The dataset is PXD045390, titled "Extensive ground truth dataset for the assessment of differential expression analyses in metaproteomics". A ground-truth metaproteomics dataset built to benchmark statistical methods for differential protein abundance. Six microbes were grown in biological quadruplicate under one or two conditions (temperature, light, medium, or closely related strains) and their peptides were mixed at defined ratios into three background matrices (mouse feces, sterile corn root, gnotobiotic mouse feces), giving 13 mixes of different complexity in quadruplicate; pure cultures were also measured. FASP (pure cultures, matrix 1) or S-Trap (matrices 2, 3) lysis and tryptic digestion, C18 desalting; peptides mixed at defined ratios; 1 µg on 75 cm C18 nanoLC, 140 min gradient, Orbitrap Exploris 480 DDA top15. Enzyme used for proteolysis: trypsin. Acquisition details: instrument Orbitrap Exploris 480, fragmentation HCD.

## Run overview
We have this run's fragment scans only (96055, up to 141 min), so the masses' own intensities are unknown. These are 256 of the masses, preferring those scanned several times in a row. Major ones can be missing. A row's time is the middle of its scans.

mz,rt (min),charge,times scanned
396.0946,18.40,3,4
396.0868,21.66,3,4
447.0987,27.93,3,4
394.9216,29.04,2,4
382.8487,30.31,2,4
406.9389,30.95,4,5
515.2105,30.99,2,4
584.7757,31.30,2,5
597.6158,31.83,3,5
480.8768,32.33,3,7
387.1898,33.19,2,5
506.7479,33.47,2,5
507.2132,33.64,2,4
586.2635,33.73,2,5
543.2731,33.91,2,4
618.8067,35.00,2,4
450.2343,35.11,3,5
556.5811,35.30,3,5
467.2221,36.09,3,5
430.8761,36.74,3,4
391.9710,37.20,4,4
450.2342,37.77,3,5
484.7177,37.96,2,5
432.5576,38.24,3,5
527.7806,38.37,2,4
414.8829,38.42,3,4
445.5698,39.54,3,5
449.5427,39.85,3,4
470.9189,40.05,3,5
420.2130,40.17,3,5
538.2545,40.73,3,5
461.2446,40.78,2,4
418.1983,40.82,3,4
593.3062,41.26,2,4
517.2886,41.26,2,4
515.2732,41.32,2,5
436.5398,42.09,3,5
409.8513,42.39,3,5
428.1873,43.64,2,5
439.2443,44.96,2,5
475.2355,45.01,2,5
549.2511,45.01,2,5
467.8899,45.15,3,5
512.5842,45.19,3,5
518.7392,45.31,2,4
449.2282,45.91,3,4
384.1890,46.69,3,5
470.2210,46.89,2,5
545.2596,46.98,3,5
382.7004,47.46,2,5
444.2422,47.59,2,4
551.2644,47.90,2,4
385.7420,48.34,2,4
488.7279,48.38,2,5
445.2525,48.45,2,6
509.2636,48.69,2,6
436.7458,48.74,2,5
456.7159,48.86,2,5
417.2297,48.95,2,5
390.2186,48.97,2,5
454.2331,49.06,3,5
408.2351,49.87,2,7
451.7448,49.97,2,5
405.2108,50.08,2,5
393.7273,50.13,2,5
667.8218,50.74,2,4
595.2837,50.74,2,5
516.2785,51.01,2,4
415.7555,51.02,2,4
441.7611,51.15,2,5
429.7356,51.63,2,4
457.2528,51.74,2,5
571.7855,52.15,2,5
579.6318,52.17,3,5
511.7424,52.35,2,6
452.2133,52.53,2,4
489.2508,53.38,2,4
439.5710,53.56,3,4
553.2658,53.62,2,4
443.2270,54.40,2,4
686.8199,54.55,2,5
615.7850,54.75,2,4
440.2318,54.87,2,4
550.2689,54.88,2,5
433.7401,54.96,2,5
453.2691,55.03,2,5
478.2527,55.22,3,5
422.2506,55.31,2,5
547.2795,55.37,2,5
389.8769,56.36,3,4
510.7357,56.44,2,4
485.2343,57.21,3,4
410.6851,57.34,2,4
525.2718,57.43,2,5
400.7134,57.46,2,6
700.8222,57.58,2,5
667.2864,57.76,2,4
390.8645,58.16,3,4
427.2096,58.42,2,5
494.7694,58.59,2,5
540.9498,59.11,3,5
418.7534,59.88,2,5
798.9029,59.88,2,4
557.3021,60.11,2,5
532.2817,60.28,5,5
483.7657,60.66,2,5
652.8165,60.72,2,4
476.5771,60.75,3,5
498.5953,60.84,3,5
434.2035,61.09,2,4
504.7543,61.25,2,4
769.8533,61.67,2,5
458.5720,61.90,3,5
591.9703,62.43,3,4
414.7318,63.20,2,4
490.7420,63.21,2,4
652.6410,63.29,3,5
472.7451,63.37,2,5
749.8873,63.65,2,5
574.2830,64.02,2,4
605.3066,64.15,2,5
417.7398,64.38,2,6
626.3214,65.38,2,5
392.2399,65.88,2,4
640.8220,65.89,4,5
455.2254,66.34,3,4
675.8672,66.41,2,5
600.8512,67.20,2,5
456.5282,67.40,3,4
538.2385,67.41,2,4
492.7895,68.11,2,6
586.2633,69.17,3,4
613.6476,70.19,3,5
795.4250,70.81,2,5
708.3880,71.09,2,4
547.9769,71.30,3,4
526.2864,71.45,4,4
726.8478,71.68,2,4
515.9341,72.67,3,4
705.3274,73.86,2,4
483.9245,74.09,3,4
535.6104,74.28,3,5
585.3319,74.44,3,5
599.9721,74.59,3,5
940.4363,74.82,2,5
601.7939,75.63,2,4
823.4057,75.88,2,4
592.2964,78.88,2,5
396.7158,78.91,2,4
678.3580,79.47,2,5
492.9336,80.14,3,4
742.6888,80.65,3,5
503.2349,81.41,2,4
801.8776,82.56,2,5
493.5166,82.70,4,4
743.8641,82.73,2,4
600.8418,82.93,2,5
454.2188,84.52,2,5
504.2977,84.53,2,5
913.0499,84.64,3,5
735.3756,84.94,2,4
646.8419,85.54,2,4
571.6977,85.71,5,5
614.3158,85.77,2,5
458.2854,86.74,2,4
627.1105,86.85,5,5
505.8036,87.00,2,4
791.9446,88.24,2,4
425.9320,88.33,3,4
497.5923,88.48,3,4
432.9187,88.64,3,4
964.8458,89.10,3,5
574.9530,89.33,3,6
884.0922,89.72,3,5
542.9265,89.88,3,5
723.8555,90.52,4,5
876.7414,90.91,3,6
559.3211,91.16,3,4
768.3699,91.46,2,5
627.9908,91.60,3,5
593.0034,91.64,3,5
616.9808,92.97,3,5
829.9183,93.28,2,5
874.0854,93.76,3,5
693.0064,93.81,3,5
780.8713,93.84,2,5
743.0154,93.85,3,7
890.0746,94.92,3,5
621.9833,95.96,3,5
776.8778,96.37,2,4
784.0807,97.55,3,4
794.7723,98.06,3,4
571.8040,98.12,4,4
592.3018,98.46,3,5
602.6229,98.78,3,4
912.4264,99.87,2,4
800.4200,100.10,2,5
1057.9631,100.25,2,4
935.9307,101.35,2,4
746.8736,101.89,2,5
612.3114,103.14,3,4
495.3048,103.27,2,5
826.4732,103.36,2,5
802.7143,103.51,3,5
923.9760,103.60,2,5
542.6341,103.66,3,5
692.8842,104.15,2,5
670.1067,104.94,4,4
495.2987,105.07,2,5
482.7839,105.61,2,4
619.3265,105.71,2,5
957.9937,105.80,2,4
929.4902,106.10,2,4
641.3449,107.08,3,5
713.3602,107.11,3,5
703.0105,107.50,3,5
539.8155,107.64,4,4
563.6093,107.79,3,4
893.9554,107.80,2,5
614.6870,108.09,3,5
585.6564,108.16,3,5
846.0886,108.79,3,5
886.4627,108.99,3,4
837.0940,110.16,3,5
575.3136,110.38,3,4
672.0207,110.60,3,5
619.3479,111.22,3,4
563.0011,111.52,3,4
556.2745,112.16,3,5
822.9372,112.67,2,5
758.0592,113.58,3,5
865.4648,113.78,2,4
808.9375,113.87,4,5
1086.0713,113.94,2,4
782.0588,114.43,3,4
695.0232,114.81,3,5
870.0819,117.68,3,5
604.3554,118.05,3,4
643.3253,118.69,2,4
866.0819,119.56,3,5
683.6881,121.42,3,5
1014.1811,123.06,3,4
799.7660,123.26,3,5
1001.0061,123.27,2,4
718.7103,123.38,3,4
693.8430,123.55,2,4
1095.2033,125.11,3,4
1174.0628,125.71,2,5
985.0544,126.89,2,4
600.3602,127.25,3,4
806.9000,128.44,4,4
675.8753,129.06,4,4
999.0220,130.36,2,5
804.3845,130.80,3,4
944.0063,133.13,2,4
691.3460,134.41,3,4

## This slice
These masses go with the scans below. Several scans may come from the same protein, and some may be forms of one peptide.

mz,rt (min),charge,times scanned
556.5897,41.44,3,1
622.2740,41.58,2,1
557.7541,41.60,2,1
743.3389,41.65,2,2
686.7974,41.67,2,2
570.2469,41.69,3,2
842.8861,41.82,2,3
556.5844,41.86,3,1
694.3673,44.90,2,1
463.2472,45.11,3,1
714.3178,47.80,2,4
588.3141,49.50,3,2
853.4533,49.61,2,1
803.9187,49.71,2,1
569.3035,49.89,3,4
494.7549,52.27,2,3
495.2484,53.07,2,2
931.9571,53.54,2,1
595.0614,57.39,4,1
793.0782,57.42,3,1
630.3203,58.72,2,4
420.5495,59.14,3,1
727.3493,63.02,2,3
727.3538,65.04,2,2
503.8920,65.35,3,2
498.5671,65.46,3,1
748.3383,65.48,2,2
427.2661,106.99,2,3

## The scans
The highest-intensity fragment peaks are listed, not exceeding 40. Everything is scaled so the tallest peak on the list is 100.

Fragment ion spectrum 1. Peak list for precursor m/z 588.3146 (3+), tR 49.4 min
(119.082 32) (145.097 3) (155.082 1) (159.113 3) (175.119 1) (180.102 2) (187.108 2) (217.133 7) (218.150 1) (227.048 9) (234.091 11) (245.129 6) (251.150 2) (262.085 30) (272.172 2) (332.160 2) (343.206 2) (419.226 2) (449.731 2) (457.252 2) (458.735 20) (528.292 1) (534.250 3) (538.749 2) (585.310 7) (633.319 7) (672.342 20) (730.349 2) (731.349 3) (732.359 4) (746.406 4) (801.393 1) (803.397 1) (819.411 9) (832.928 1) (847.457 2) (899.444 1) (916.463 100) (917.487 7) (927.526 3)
Best match: VSISK(+57.02)ENTTIVDGSGAK [0.65]
From: Chaperonin GroEL 1 (groEL1, Q1MKX4, Rhizobium johnstonii) (or a close relative), if the peptide is right
Assignments:
b8	916.463
b8^2+	458.735
y7	633.319
y14^2+	732.359
y8	746.406
y6	534.250
a2	159.113
b8-18^2+	449.731
b2	187.108
y5	419.226
y9	847.457
y2	218.150
b8-17	899.444

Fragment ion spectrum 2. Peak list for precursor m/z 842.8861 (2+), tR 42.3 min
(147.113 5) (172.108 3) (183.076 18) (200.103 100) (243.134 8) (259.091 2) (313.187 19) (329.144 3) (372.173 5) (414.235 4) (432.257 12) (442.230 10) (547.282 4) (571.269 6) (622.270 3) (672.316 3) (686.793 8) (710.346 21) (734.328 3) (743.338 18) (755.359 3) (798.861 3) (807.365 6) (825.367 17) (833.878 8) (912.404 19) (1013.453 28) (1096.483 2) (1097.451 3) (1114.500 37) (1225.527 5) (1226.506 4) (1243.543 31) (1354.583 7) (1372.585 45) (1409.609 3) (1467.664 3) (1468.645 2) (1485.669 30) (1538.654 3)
Best match: AQIEETTSDYDREK [0.99]
From: Chaperonin GroEL 1 (groEL1, Q1MKX4, Rhizobium johnstonii) (or a close relative)
Assignments:
b2	200.103
y11	1372.585
y9	1114.500
y10	1243.543
y12	1485.669
y8	1013.453
y5	710.346
b3	313.187
y7	912.404
y12^2+	743.338
b2-17	183.076
y6	825.367
y3	432.257
b4	442.230
internal-IE	243.134
y11^2+	686.793
parent-18^2+	833.878
y11-18	1354.583
b5	571.269
y13^2+	807.365
y10-18	1225.527
y1	147.113
internal-IEE	372.173
y4	547.282
a4	414.235
y10-17	1226.506
y12-18	1467.664
b13	1538.654
b6	672.316
b12	1409.609
a2	172.108
y12-18^2+	734.328
y10^2+	622.270
y13-17^2+	798.861
b7-18	755.359
y12-17	1468.645
y9-18	1096.483
internal-EE	259.091

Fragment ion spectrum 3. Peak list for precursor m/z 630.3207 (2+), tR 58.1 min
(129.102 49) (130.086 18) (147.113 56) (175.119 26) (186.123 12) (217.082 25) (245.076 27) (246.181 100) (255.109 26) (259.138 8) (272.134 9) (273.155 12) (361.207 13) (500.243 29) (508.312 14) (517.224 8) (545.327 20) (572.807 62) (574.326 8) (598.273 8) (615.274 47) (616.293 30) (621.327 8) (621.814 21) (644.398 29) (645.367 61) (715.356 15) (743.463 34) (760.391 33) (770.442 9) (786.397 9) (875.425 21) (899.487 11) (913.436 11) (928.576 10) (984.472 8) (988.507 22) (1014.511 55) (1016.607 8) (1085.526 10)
Best match: DRIDDALNATR [0.99]
From: Chaperonin GroEL 1 (groEL1, Q1MKX4, Rhizobium johnstonii) (or a close relative)
Assignments:
y10^2+	572.807
y6	645.367
b5	615.274
y7	760.391
b4	500.243
b2-17	255.109
y1	175.119
y9	988.507
parent-17^2+	621.814
y8	875.425
b8	913.436
b10	1085.526
b2	272.134
y2-17	259.138
y5	574.326
b9	984.472
Probable co-eluting peptide: DESGKVVALDVK (2+), giving y1 147.113, b2 245.076, y2 246.181, y3 361.207, b5 517.224, y5 545.327, b6 616.293, y6 644.398, b7 715.356, y7 743.463, b8 786.397, b9 899.487, y9 928.576, b10 1014.511

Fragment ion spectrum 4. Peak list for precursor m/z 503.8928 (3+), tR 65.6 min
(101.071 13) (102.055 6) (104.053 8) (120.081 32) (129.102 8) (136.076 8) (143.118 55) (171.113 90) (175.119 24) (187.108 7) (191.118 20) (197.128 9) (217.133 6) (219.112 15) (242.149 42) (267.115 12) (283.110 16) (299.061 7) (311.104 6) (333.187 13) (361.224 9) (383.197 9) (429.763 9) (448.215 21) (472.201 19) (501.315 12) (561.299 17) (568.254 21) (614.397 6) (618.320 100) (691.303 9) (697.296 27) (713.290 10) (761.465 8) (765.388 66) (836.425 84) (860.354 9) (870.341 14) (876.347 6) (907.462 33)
Best match: GANDDQEAGINIVR, carrying a calcium ion in place of two protons (+37.947 Da) at an undetermined site [0.40]
From: Chaperonin GroEL 1 (groEL1, Q1MKX4, Rhizobium johnstonii) (or a close relative), if the peptide is right
Assignments:
y1	175.119
y10-17^2+	568.254
a2	101.071
y4	501.315
y12^2+	691.303
y5	614.397

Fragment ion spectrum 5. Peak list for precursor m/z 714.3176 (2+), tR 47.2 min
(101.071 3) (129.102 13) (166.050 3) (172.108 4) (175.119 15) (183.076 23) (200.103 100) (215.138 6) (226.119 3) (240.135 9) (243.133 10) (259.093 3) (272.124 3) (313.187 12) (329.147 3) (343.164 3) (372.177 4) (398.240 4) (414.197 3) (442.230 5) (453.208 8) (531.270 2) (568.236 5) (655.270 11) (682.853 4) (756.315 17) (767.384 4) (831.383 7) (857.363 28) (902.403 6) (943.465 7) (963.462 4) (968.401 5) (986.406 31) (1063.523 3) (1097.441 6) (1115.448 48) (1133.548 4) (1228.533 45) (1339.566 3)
Compared with scan 2, this peptide measures about 257.14 Da lighter. Shared peaks include that scan's b2, b3 and b4. Moved by the same mass: scan 2's y3 to 175.119 (y1 here), y5 to 453.208 (y3 here), y6 to 568.236 (y4 here), y7 to 655.270 (y5 here), y8 to 756.315 (y6 here).
Best match: AQIEETTSDYDR [0.99]
From: Chaperonin GroEL 1 (groEL1, Q1MKX4, Rhizobium johnstonii) (or a close relative)
Assignments:
b2	200.103
y9	1115.448
y10	1228.533
y8	986.406
y7	857.363
b2-17	183.076
y6	756.315
y1	175.119
b3	313.187
y5	655.270
internal-IE	243.133
y3	453.208
y9-18	1097.441
internal-IE-28	215.138
b4	442.230
y4	568.236
y8-18	968.401
a2	172.108
internal-IEE	372.177
internal-EE	259.093
Imm-Q	101.071
y11-17	1339.566

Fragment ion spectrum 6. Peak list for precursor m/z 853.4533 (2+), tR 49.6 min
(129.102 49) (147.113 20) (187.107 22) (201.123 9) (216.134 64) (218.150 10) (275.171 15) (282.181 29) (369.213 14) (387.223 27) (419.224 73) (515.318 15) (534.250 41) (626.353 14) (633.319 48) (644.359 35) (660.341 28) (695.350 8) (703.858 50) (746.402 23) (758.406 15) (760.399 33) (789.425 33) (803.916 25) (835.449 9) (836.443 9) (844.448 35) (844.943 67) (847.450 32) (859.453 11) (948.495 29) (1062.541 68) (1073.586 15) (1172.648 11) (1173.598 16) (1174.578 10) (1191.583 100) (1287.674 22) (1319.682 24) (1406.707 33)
Best match: VSISKENTTIVDGSGAK [0.99]
From: Chaperonin GroEL 1 (groEL1, Q1MKX4, Rhizobium johnstonii) (or a close relative)
Assignments:
y12	1191.583
y5	419.224
y11	1062.541
parent-17^2+	844.943
internal-SK	216.134
y14^2+	703.858
y1-18	129.102
y7	633.319
y6	534.250
parent-18^2+	844.448
b6	644.359
y15^2+	760.399
y14	1406.707
y9	847.450
b3-18	282.181
y10	948.495
y13^2+	660.341
b4	387.223
y16^2+	803.916
y13	1319.682
y8	746.402
b12	1287.674
b2	187.107
y1	147.113
b7	758.406
y3	275.171
b5	515.318
b10	1073.586
b6-18	626.353
b4-18	369.213
b8	859.453
b11	1172.648
y2	218.150
y2-17	201.123
y14-17^2+	695.350

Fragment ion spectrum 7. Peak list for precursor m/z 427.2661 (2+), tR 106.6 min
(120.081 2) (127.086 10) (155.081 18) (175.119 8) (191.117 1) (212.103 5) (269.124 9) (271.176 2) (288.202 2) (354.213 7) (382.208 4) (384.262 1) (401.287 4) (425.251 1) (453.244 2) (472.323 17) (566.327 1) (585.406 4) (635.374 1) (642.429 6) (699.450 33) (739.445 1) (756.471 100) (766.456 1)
Best match: PGGGIALLR [0.85] / PGGGLALLR [0.15]
The sequence fits with Ile and with Leu.
From: Chaperonin GroEL 1 (groEL1, Q1MKX4, Rhizobium johnstonii) (or a close relative)
Assignments (top candidate):
y8	756.471
y7	699.450
b2	155.081
y4	472.323
a2	127.086
b4	269.124
y1	175.119
a5	354.213
y6	642.429
b3	212.103
b5	382.208
y5	585.406
y3	401.287
y2	288.202
b6	453.244
y2-17	271.176
y8-17	739.445
b7	566.327
y3-17	384.262
a6	425.251

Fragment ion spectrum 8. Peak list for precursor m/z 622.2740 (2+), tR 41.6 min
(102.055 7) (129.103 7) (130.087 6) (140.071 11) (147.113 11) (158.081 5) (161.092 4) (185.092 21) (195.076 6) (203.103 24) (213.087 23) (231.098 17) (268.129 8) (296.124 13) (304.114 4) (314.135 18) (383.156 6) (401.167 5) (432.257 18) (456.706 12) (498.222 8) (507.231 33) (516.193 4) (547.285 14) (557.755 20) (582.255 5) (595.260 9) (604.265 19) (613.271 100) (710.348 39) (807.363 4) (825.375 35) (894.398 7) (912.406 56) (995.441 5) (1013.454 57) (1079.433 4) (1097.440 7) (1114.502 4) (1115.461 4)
Against scan 2, the neutral mass is about 441.22 Da lighter. Shared peaks include that scan's y1, y3, y4, y5, y6, y7, y8 and y9. Moved by the same mass: that scan's b6 to 231.098 (b2 here), b13 to 1097.440 (b9 here).
Best match: ETTSDYDREK [0.99]
From: Chaperonin GroEL 1 (groEL1, Q1MKX4, Rhizobium johnstonii) (or a close relative)
Assignments:
parent-18^2+	613.271
y8	1013.454
y7	912.406
y5	710.348
y6	825.375
y8^2+	507.231
a2	203.103
b2-18	213.087
y9^2+	557.755
y3	432.257
b3-18	314.135
b2	231.098
y4	547.285
y7^2+	456.706
y1	147.113
y8-18^2+	498.222
y1-18	129.103
a1	102.055
b9	1097.440
y7-18	894.398
y1-17	130.087
y8-18	995.441
b4-18	401.167
b9-18	1079.433
y6-18	807.363
b5-18	516.193
internal-TSD	304.114
y9	1114.502

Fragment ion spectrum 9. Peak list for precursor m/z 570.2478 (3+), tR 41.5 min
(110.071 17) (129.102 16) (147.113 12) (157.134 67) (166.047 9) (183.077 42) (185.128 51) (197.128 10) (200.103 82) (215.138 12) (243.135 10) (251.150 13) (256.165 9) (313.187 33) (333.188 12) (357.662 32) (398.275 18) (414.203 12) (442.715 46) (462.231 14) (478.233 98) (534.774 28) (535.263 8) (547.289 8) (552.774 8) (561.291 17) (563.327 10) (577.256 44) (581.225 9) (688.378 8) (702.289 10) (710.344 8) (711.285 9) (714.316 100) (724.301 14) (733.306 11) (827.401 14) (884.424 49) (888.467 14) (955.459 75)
Best match: AQIEETTSDYDREK with an aluminium ion in place of three protons (+23.958 Da); the site is not settled [0.40]
From: Chaperonin GroEL 1 (groEL1, Q1MKX4, Rhizobium johnstonii) (or a close relative), if the peptide is right
Assignments:
b2	200.103
b2-17	183.077
b3	313.187
y1-18	129.102
y1	147.113
y5	710.344

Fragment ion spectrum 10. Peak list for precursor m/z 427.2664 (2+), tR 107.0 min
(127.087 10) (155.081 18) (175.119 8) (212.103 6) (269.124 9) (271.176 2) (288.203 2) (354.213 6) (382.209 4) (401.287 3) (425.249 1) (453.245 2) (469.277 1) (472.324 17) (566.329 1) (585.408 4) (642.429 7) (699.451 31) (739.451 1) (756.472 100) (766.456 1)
The same precursor as scan 7 and at about the same time. The peaks in common include scan 7's y1, y2, y3, y4, y5, y6, y7 and y8.
Best match: PGGGIALLR [0.85] / PGGGLALLR [0.15]
The sequence fits with Ile and with Leu.
From: Chaperonin GroEL 1 (groEL1, Q1MKX4, Rhizobium johnstonii) (or a close relative)
Assignments (top candidate):
y8	756.472
y7	699.451
b2	155.081
y4	472.324
a2	127.087
b4	269.124
y1	175.119
y6	642.429
a5	354.213
b3	212.103
y5	585.408
b5	382.209
y3	401.287
y2	288.203
b6	453.245
y2-17	271.176
b7	566.329
y8-17	739.451
a6	425.249

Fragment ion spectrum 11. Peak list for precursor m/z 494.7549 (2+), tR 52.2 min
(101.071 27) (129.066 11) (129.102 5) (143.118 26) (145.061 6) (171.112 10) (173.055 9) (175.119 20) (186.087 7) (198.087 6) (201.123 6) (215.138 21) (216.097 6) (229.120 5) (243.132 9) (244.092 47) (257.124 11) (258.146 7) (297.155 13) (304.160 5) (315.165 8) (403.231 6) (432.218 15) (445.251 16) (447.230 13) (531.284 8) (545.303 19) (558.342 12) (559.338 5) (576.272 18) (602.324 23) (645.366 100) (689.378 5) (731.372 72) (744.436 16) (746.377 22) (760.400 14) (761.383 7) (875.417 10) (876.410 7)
Against scan 3, the neutral mass is about 271.13 Da lighter. Recurring here: that scan's y1, y6, y7 and y8.
Best match: IDDALNATR [0.80] / SGIEAQLDR [0.10]
Different peptides fit this precursor.
From: Chaperonin GroEL 1 (groEL1, Q1MKX4, Rhizobium johnstonii) (or a close relative), if the peptide is right
Assignments (top candidate):
y6	645.366
y1	175.119
y7	760.400
y8	875.417
a2	201.123
b2	229.120

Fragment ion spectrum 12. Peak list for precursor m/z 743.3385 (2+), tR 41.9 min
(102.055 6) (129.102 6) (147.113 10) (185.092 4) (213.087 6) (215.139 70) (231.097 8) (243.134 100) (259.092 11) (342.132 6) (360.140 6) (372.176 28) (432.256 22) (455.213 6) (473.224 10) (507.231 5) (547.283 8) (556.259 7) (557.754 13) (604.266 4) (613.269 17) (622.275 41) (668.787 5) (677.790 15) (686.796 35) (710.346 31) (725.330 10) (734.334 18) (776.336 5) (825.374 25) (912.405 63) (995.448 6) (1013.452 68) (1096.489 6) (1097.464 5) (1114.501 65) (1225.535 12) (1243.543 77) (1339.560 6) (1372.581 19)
Relative to scan 2, this peptide measures about 199.10 Da lighter. Recurring here: that scan's y6, y7, y8, y9, y10, y10^2+, y11 and y11^2+. Shifted by that mass: scan 2's b4 to 243.134 (b2 here), b5 to 372.176 (b3 here), b6 to 473.224 (b4 here), b13 to 1339.560 (b11 here).
Best match: IEETTSDYDREK [0.99]
From: Chaperonin GroEL 1 (groEL1, Q1MKX4, Rhizobium johnstonii) (or a close relative)
Assignments:
b2	243.134
y10	1243.543
a2	215.139
y8	1013.452
y9	1114.501
y7	912.405
y10^2+	622.275
y11^2+	686.796
y5	710.346
b3	372.176
y6	825.374
y3	432.256
y11	1372.581
parent-18^2+	734.334
y10-18^2+	613.269
y11-18^2+	677.790
y9^2+	557.754
y10-18	1225.535
internal-EE	259.092
b4	473.224
y1	147.113
y4	547.283
internal-ET	231.097
b5-18	556.259
y9-18	1096.489
internal-ET-18	213.087
y8-18	995.448
y1-18	129.102
Imm-E	102.055
b11	1339.560
internal-EET-18	342.132
internal-EET	360.140
b4-18	455.213
y9-17	1097.464
y8^2+	507.231
b7	776.336

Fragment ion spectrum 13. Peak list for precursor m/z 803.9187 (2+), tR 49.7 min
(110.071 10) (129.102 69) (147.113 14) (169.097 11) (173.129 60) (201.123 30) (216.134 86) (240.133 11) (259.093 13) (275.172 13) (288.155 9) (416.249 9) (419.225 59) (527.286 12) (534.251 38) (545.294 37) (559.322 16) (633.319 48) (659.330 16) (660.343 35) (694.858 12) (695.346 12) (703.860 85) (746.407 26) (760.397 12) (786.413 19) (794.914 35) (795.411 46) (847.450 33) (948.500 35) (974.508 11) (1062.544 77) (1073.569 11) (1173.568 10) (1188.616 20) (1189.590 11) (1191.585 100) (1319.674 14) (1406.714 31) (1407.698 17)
Compared with scan 6, this peptide measures about 99.07 Da lighter. The peaks in common include that scan's y9, y10, y11, y12, y13, y13^2+, y14 and y14^2+. Shifted by that mass: that scan's b4 to 288.155 (b3 here), b5 to 416.249 (b4 here), b6 to 545.294 (b5 here), b7 to 659.330 (b6 here), b10 to 974.508 (b9 here).
Best match: SISKENTTIVDGSGAK [0.99]
From: Chaperonin GroEL 1 (groEL1, Q1MKX4, Rhizobium johnstonii) (or a close relative)
Assignments:
y12	1191.585
internal-SK	216.134
y14^2+	703.860
y11	1062.544
y1-18	129.102
a2	173.129
y5	419.225
y7	633.319
parent-17^2+	795.411
y6	534.251
b5	545.294
y13^2+	660.343
parent-18^2+	794.914
y10	948.500
y9	847.450
y14	1406.714
b2	201.123
y8	746.407
b11	1188.616
b6	659.330
y1	147.113
y13	1319.674
y3	275.172
b5-18	527.286
y14-18^2+	694.858
b14^2+	695.346
b9	974.508
y12-18	1173.568
b4	416.249
b3	288.155

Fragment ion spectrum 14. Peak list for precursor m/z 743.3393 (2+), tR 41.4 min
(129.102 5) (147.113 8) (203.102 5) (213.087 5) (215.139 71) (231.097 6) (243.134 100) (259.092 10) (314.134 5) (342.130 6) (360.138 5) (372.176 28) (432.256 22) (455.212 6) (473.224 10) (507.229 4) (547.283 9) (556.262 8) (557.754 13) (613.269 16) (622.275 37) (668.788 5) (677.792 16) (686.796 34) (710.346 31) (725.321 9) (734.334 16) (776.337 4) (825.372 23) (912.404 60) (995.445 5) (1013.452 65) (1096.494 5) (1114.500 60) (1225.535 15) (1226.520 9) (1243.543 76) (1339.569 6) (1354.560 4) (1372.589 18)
The same precursor as scan 12 and at about the same time. The peaks in common include that scan's y8, y8^2+, y9, y9^2+, y10, y10^2+, y11 and y11^2+.
Best match: IEETTSDYDREK [0.99]
From: Chaperonin GroEL 1 (groEL1, Q1MKX4, Rhizobium johnstonii) (or a close relative)
Assignments:
b2	243.134
y10	1243.543
a2	215.139
y8	1013.452
y9	1114.500
y7	912.404
y10^2+	622.275
y11^2+	686.796
y5	710.346
b3	372.176
y6	825.372
y3	432.256
y11	1372.589
y10-18^2+	613.269
parent-18^2+	734.334
y11-18^2+	677.792
y10-18	1225.535
y9^2+	557.754
internal-EE	259.092
b4	473.224
y10-17	1226.520
y4	547.283
y1	147.113
b5-18	556.262
internal-EET-18	342.130
internal-ET	231.097
b4-18	455.212
b11	1339.569
y8-18	995.445
internal-EET	360.138
internal-ET-18	213.087
y1-18	129.102
internal-TT	203.102
y9-18	1096.494
y8^2+	507.229
b7	776.337

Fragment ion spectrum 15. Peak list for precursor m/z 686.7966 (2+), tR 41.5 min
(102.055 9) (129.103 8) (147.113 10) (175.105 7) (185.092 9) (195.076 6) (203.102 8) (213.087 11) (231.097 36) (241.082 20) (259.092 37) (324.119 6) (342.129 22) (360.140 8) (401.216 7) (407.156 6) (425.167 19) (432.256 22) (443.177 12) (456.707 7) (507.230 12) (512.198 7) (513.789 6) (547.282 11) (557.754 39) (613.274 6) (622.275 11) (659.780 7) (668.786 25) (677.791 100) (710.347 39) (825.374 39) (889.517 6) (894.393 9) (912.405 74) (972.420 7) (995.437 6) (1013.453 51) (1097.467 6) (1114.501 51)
Relative to scan 12, the neutral mass is about 113.08 Da lighter. The peaks in common include that scan's y5, y6, y7, y8, y8^2+, y9, y9^2+ and y10^2+. Moved by the same mass: scan 12's b3 to 259.092 (b2 here), b4 to 360.140 (b3 here).
Best match: EETTSDYDREK [0.99]
From: Chaperonin GroEL 1 (groEL1, Q1MKX4, Rhizobium johnstonii) (or a close relative)
Assignments:
parent-18^2+	677.791
y7	912.405
y9	1114.501
y8	1013.453
y5	710.347
y6	825.374
y9^2+	557.754
b2	259.092
a2	231.097
b3-18	342.129
y3	432.256
b2-18	241.082
b4-18	443.177
y8^2+	507.230
y10^2+	622.275
y4	547.282
y1	147.113
a1	102.055
y7-18	894.393
internal-TT-18	185.092
b3	360.140
internal-TT	203.102
y1-18	129.103
y7^2+	456.707
y10-18^2+	613.274
y8-18	995.437
y9-17	1097.467

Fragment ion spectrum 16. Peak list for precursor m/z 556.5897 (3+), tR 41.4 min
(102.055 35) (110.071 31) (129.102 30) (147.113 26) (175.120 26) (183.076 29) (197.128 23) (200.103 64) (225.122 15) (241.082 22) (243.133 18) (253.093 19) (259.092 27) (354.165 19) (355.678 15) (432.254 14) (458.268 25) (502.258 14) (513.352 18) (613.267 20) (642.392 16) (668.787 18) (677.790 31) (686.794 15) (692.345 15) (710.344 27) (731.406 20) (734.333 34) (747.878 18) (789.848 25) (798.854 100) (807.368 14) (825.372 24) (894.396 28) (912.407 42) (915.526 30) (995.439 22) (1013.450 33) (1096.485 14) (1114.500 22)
Best match: unassigned

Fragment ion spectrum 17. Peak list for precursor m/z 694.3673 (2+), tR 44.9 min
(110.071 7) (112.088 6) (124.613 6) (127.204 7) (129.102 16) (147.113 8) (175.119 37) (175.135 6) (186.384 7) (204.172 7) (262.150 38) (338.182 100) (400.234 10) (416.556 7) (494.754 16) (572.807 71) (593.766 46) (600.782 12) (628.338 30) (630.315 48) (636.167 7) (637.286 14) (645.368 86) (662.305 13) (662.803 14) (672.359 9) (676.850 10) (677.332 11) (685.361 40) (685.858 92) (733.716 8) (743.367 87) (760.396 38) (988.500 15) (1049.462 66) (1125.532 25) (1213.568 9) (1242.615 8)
Compared with scan 3, this peptide measures about 128.09 Da heavier. Recurring here: scan 3's y1, y6, y7, y9 and y10^2+. Moved by the same mass: scan 3's b2 to 400.234 (b3 here), b4 to 628.338 (b5 here), b5 to 743.367 (b6 here).
Best match: KDRIDDALNATR [0.99]
From: Chaperonin GroEL 1 (groEL1, Q1MKX4, Rhizobium johnstonii) (or a close relative)
Assignments:
parent-17^2+	685.858
b6	743.367
y6	645.368
y10^2+	572.807
y11^2+	630.315
parent-18^2+	685.361
y7	760.396
y1	175.119
b5	628.338
y9^2+	494.754
y9	988.500
b3	400.234
y11-17	1242.615
Imm-R-17	112.088

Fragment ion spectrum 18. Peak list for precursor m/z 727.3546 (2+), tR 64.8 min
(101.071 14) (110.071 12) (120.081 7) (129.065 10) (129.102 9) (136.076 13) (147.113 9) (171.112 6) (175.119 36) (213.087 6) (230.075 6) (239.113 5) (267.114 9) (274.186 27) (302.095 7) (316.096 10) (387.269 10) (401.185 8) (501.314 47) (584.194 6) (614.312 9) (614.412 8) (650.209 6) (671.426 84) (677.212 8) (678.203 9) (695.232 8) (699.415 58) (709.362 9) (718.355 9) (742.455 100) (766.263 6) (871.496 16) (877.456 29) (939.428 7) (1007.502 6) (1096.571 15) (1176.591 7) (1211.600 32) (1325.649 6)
Best match: GANDD(-18.01)QEAGINIVR [0.85]
From: Chaperonin GroEL 1 (groEL1, Q1MKX4, Rhizobium johnstonii) (or a close relative)
Assignments:
y7	742.455
y4	501.314
y1	175.119
y11	1211.600
y2	274.186
y8	871.496
y10	1096.571
a2	101.071
y3	387.269
b2	129.065
parent-18^2+	718.355
b7-17	695.232
internal-ND	230.075
y12	1325.649
internal-GI	171.112
b8-17	766.263

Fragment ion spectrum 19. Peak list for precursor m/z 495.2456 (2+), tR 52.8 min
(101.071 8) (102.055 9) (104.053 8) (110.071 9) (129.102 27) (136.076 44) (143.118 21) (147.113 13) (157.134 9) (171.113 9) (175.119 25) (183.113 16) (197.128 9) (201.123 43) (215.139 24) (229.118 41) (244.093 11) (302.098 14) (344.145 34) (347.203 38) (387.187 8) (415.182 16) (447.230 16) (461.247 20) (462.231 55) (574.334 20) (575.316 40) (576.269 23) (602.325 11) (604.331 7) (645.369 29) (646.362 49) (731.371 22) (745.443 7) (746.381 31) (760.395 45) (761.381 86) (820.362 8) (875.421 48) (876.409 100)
Best match: IDDALN(+0.98)ATR [0.98]
From: Chaperonin GroEL 1 (groEL1, Q1MKX4, Rhizobium johnstonii) (or a close relative)
Assignments:
y8	876.409
y7	761.381
y4	462.231
a2	201.123
b2	229.118
y5	575.316
y3	347.203
b3	344.145
y1	175.119
b4	415.182
internal-DDA	302.098
a4	387.187

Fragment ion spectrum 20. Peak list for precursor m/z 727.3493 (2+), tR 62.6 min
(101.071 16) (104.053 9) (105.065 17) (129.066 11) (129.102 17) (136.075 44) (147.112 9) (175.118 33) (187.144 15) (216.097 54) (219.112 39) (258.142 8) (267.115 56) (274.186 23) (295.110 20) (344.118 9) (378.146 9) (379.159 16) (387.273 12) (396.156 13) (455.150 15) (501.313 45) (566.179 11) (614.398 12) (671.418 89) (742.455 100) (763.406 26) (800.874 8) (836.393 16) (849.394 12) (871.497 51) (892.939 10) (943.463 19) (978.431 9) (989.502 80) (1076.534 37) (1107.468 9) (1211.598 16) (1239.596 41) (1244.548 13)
Best match: GAND(-18.01)DQEAGINIVR [0.45] / GANDD(-18.01)QEAGINIVR [0.45]
Positional isomers that this scan does not fully resolve.
From: Chaperonin GroEL 1 (groEL1, Q1MKX4, Rhizobium johnstonii) (or a close relative)
Assignments (top candidate):
y7	742.455
y6	671.418
y8	871.497
y4	501.313
y1	175.118
y2	274.186
a2	101.071
y11	1211.598
b5	455.150
y5	614.398
y3	387.273
b6-17	566.179
b2	129.066

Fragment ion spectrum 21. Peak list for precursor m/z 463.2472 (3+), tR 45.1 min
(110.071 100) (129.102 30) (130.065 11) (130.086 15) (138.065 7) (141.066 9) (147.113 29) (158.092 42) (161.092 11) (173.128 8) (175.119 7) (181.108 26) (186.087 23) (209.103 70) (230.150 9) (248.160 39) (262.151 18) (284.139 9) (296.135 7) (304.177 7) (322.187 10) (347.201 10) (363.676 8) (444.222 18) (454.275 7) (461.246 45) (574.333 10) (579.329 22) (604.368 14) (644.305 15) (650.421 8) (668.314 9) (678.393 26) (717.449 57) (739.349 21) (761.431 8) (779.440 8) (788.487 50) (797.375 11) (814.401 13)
Best match: KDRIDDALNATR [0.90]
From: Chaperonin GroEL 1 (groEL1, Q1MKX4, Rhizobium johnstonii) (or a close relative)
Assignments:
y4	461.246
y1-17	158.092
b4-18^2+	248.160
y4-17	444.222
b7	814.401
b7-17	797.375
y3	347.201
y5	574.333
b6-17^2+	363.676
y1	175.119
Probable co-eluting peptide: HALSLGVTK (2+), giving y1 147.113, b2 209.103, b3 322.187, y6 604.368, b7 678.393, y7 717.449, b8 779.440, y8 788.487

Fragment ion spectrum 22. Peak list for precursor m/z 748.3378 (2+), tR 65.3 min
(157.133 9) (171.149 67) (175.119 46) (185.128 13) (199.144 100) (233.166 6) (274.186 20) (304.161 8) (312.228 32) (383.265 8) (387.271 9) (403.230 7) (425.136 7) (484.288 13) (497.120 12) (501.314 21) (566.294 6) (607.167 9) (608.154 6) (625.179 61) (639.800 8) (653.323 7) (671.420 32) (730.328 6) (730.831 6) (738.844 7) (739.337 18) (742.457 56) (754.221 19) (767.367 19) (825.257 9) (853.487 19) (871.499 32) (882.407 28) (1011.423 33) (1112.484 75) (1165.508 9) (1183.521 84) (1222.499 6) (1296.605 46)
Compared with scan 18, this peptide measures about 41.97 Da heavier. Shared peaks include scan 18's y1, y2, y3, y4, y7 and y8.
Best match: GANDDQEAGINIVR plus an aluminium ion in place of three protons (+23.958 Da), site not determined [0.90]
From: Chaperonin GroEL 1 (groEL1, Q1MKX4, Rhizobium johnstonii) (or a close relative)
Assignments:
b6	625.179
y7	742.457
y1	175.119
y6	671.420
y8	871.499
y4	501.314
y2	274.186
y8-18	853.487
b7	754.221
parent-18^2+	739.337
y4-17	484.288
b5	497.120
b8	825.257
y3	387.271
b6-18	607.167
b12	1222.499
b6-17	608.154

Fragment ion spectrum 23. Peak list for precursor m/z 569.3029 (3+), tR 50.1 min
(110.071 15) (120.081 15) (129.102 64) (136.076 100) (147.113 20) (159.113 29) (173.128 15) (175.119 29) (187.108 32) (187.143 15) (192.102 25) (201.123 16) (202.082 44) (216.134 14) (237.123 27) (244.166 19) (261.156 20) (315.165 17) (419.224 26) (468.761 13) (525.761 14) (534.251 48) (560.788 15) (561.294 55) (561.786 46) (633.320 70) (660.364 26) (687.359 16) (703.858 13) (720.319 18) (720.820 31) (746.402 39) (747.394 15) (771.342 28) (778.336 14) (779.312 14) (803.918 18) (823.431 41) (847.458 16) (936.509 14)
Same neutral mass as scan 6, in a different charge state and at about the same time. Shared peaks include that scan's y1, y5, y6, y7, y8, y9, y14^2+ and y16^2+.
Best match: VSISKENTTIVDGSGAK [0.99]
From: Chaperonin GroEL 1 (groEL1, Q1MKX4, Rhizobium johnstonii) (or a close relative)
Assignments:
y7	633.320
y1-18	129.102
y6	534.251
internal-GSG	202.082
y8	746.402
b2	187.108
a2	159.113
y5	419.224
y1	147.113
y16^2+	803.918
y2-17	201.123
y9	847.458
y14^2+	703.858

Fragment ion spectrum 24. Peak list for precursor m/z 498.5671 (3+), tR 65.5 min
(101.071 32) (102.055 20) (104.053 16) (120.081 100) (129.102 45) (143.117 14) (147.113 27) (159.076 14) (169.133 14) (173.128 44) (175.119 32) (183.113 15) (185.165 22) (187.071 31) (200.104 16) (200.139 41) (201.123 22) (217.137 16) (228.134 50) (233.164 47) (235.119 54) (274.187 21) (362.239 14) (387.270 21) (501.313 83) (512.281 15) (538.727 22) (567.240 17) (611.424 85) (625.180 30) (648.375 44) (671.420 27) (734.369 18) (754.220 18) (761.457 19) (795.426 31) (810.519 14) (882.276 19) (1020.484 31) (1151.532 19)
Best match: GANDDQEAGINIVR with a sodium ion in place of a proton (+21.982 Da); the site is not settled [0.40]
From: Chaperonin GroEL 1 (groEL1, Q1MKX4, Rhizobium johnstonii) (or a close relative), if the peptide is right
Assignments:
y4	501.313
y1	175.119
a2	101.071
y6	671.420
y3	387.270
y2	274.187
Imm-E	102.055

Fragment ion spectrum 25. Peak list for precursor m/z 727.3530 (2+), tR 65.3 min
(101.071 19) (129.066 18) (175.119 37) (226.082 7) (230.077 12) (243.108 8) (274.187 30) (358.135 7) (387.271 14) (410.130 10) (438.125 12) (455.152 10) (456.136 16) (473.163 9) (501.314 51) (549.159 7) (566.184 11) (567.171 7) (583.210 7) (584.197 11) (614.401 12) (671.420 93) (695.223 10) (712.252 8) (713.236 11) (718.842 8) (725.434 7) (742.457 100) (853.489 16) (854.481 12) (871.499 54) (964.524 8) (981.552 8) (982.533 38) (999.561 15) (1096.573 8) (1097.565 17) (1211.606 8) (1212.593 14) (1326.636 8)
The same precursor as scan 18 and at about the same time. Shared peaks include that scan's y1, y2, y3, y4, y7, y8, y10 and y11.
Best match: GANDD(-18.01)QEAGINIVR [0.85]
From: Chaperonin GroEL 1 (groEL1, Q1MKX4, Rhizobium johnstonii) (or a close relative)
Assignments:
y7	742.457
y6	671.420
y8	871.499
y4	501.314
y9-17	982.533
y1	175.119
y2	274.187
a2	101.071
b2	129.066
y8-18	853.489
y9	999.561
y3	387.271
internal-ND	230.077
y5	614.401
b5-17	438.125
b6-17	566.184
b5	455.152
b7-17	695.223
parent-17^2+	718.842
b3	243.108
y9-18	981.552
b7	712.252
y11	1211.606
y10	1096.573
b4	358.135
y7-17	725.434
b6	583.210
b3-17	226.082

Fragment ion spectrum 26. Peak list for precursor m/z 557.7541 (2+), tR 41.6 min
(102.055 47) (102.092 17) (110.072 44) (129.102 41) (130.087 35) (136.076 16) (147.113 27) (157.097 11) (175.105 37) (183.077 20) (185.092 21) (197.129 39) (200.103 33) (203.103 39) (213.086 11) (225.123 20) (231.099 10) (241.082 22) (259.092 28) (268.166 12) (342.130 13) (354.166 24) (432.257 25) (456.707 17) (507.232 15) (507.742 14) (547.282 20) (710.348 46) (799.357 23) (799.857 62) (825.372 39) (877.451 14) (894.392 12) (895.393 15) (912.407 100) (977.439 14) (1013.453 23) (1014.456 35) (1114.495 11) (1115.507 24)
Relative to scan 8, the neutral mass is about 129.04 Da lighter. Shared peaks include that scan's y3, y4, y5, y6, y7, y7^2+, y8 and y8^2+.
Best match: TTSDYDREK [0.99]
From: Chaperonin GroEL 1 (groEL1, Q1MKX4, Rhizobium johnstonii) (or a close relative)
Assignments:
y7	912.407
Imm-E	102.055
y5	710.348
y1-18	129.102
y6	825.372
b2	203.103
a2	175.105
y1-17	130.087
y1	147.113
y3	432.257
y8	1013.453
b2-18	185.092
y4	547.282
y7^2+	456.707
Imm-Y	136.076
y8^2+	507.232
y7-18	894.392
parent	1114.495

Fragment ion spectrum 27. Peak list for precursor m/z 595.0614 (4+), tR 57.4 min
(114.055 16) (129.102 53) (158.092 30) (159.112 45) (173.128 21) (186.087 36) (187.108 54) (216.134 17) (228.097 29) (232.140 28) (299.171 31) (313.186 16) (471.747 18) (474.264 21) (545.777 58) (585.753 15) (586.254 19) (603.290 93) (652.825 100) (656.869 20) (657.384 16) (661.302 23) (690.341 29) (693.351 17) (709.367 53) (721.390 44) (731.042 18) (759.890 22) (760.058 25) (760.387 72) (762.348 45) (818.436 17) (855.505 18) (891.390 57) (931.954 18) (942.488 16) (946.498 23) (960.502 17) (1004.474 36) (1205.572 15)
Compared with scan 6, the neutral mass is about 671.32 Da heavier. Shared peaks include that scan's b2. Shifted by that mass: scan 6's y1 to 818.436 (y7 here), y3 to 946.498 (y9 here), y6 to 1205.572 (y12 here).
Best match: VSISKENTTIVDGSGAKTDIEGR [0.99]
From: Chaperonin GroEL 1 (groEL1, Q1MKX4, Rhizobium johnstonii) (or a close relative)
Assignments:
y13^2+	652.825
y12^2+	603.290
y11^2+	545.777
b2	187.108
y14^2+	709.367
a2	159.112
y1-17	158.092
y6	690.341
y2	232.140
y22^3+	760.058
y9	946.498
y15^2+	759.890
y4	474.264
b9-18^2+	471.747
y21^3+	731.042
y18^2+	931.954
y7	818.436
internal-SK	216.134
b9	960.502
y20^3+	693.351
b9-18	942.488
y12	1205.572

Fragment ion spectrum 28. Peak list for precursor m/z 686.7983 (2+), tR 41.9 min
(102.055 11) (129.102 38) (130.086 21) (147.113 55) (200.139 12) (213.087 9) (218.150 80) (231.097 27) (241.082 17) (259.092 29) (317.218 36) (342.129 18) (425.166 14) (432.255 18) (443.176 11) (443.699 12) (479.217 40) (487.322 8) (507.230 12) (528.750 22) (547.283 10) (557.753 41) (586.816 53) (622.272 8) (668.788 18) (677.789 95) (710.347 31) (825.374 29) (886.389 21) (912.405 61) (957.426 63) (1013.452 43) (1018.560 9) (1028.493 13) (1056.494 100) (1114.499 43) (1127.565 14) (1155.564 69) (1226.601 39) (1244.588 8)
Same precursor as scan 15 and at about the same time. Shared peaks include scan 15's y5, y6, y7, y8, y8^2+, y9, y9^2+ and y10^2+.
Best match: EETTSDYDREK [0.99]
From: Chaperonin GroEL 1 (groEL1, Q1MKX4, Rhizobium johnstonii) (or a close relative)
Assignments:
parent-18^2+	677.789
y7	912.405
y1	147.113
y8	1013.452
y9	1114.499
y9^2+	557.753
y1-18	129.102
y5	710.347
b2	259.092
y6	825.374
a2	231.097
y1-17	130.086
b3-18	342.129
y3	432.255
b2-18	241.082
y8^2+	507.230
a1	102.055
b4-18	443.176
y4	547.283
y10^2+	622.272

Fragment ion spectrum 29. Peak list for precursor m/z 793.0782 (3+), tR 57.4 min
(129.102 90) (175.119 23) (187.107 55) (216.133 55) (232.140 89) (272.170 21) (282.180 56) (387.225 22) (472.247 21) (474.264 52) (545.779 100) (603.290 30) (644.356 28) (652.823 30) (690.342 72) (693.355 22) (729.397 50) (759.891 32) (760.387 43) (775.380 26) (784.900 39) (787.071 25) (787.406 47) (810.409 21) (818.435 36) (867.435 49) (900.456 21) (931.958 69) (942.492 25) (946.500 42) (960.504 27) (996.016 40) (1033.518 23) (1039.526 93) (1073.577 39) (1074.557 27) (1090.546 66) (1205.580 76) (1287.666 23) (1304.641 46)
Same neutral mass as scan 27, in a different charge state and at about the same time. The peaks in common include scan 27's y7, y9, y11^2+, y12, y12^2+, y13^2+, y15^2+ and y18^2+.
Best match: VSISKENTTIVDGSGAKTDIEGR [0.99]
From: Chaperonin GroEL 1 (groEL1, Q1MKX4, Rhizobium johnstonii) (or a close relative)
Assignments:
y11^2+	545.779
y20^2+	1039.526
y2	232.140
y12	1205.580
y6	690.342
y18^2+	931.958
y11	1090.546
b3-18	282.180
b2	187.107
internal-SK	216.133
y4	474.264
y17^2+	867.435
parent-17^3+	787.406
y13	1304.641
y15^2+ M+1	760.387
y9	946.500
y19^2+	996.016
b10	1073.577
y7	818.435
y15^2+	759.891
y12^2+	603.290
y13^2+	652.823
b6	644.356
b9	960.504
parent-18^3+	787.071
b9-18	942.492
b12	1287.666
y10	1033.518
y1	175.119
b4	387.225
b9-17^2+	472.247
y16^2+	810.409

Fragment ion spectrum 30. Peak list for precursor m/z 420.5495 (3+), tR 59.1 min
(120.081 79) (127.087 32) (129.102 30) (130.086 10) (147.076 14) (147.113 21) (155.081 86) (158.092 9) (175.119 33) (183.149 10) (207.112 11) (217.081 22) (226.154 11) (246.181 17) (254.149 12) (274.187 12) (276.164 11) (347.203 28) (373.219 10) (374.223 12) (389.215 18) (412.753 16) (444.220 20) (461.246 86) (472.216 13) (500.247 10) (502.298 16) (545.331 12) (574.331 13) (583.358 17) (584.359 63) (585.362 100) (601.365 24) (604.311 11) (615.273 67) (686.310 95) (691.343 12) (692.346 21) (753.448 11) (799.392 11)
The same neutral mass as scan 3, at another charge. Shared peaks include that scan's b4, b5, y1 and y5.
Best match: DRIDDALNATR [0.99]
From: Chaperonin GroEL 1 (groEL1, Q1MKX4, Rhizobium johnstonii) (or a close relative)
Assignments:
b6	686.310
y4	461.246
b5	615.273
y1	175.119
y3	347.203
y4-17	444.220
y5	574.331
b7	799.392
y2	276.164
b4	500.247
y1-17	158.092

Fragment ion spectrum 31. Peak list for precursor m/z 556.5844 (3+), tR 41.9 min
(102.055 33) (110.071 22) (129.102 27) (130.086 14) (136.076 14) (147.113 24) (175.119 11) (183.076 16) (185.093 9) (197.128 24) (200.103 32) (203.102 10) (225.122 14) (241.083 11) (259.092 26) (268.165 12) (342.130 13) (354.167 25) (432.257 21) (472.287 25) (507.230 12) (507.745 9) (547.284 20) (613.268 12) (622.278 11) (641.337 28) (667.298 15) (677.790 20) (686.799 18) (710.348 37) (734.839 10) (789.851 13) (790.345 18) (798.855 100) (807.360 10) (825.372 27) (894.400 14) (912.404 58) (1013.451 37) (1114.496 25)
Best match: no confident match

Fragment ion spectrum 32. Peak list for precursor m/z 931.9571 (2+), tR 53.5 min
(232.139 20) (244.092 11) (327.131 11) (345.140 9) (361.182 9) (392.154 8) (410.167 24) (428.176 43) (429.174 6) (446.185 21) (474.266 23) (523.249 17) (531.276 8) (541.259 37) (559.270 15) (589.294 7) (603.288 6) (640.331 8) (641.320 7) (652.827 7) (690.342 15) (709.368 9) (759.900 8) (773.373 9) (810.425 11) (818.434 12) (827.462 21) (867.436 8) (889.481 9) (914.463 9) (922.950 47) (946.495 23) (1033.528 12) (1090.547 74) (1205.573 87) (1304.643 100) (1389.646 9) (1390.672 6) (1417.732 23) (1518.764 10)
Compared with scan 29, this peptide measures about 514.31 Da lighter. The peaks in common include scan 29's y10, y11, y12, y12^2+, y13, y13^2+, y15^2+ and y17^2+. Shifted by that mass: that scan's b9 to 446.185 (b4 here), b10 to 559.270 (b5 here).
Best match: ENTTIVDGSGAKTDIEGR [0.99]
From: Chaperonin GroEL 1 (groEL1, Q1MKX4, Rhizobium johnstonii) (or a close relative)
Assignments:
y13	1304.643
y12	1205.573
y11	1090.547
parent-18^2+	922.950
b4-18	428.176
b5-18	541.259
y14	1417.732
y4	474.266
y9	946.495
b4	446.185
y2	232.139
y6	690.342
b5	559.270
y10	1033.528
y7	818.434
b3-18	327.131
b2	244.092
y15	1518.764
b3	345.140
y8	889.481
y3	361.182
y14^2+	709.368
b7	773.373
b14	1389.646
b6-18	640.331
a5	531.276
y15^2+	759.900
y17^2+	867.436
y5	589.294
y13^2+	652.827
b6-17	641.320
y12^2+	603.288

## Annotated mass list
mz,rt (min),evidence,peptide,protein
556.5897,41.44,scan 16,unlabelled,-
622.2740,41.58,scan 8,ETTSDYDREK,groEL1 (or a close relative)
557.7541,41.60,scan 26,TTSDYDREK,groEL1 (or a close relative)
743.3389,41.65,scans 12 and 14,IEETTSDYDREK,groEL1 (or a close relative)
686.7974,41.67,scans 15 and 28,EETTSDYDREK,groEL1 (or a close relative)
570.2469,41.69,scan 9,"AQIEETTSDYDREK, carrying an aluminium ion in place of three protons (+23.958 Da) at an undetermined site (only a guess)","groEL1 (or a close relative), if the peptide is right"
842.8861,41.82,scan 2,AQIEETTSDYDREK,groEL1 (or a close relative)
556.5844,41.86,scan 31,unlabelled,-
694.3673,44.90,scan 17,KDRIDDALNATR,groEL1 (or a close relative)
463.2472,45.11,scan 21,KDRIDDALNATR,groEL1 (or a close relative)
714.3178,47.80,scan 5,AQIEETTSDYDR,groEL1 (or a close relative)
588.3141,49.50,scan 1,VSISK(+57.02)ENTTIVDGSGAK (uncertain),"groEL1 (or a close relative), if the peptide is right"
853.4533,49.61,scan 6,VSISKENTTIVDGSGAK,groEL1 (or a close relative)
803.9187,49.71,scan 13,SISKENTTIVDGSGAK,groEL1 (or a close relative)
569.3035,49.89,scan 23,VSISKENTTIVDGSGAK,groEL1 (or a close relative)
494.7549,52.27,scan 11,IDDALNATR (uncertain),"groEL1 (or a close relative), if the peptide is right"
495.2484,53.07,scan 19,IDDALN(+0.98)ATR,groEL1 (or a close relative)
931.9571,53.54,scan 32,ENTTIVDGSGAKTDIEGR,groEL1 (or a close relative)
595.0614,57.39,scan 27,VSISKENTTIVDGSGAKTDIEGR,groEL1 (or a close relative)
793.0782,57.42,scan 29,VSISKENTTIVDGSGAKTDIEGR,groEL1 (or a close relative)
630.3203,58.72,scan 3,DRIDDALNATR,groEL1 (or a close relative)
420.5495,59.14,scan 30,DRIDDALNATR,groEL1 (or a close relative)
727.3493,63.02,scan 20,GAND(-18.01)DQEAGINIVR (site uncertain),groEL1 (or a close relative)
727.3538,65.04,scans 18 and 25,GANDD(-18.01)QEAGINIVR,groEL1 (or a close relative)
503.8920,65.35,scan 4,"GANDDQEAGINIVR, carrying a calcium ion in place of two protons (+37.947 Da) at an undetermined site (only a guess)","groEL1 (or a close relative), if the peptide is right"
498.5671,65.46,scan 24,"GANDDQEAGINIVR plus a sodium ion in place of a proton (+21.982 Da), site not determined (only a guess)","groEL1 (or a close relative), if the peptide is right"
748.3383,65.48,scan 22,GANDDQEAGINIVR with an aluminium ion in place of three protons (+23.958 Da); the site is not settled,groEL1 (or a close relative)
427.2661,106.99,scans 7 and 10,PGGGIALLR,groEL1 (or a close relative)

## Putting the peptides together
- Scans 2, 3, 5, 6, 7, 8, 10, 12, 13, 14, 15, 17, 18, 19, 20, 21, 22, 23, 25, 26, 27, 28, 29, 30 and 32: 15 peptides of Chaperonin GroEL 1 (groEL1, Q1MKX4, Rhizobium johnstonii). These scans cover residues 323-345, 351-364, 393-404, 413-421 and 430-443 of its 547 residues. Each could also come from a close relative. Scans 1, 4, 9, 11 and 24 may belong here too.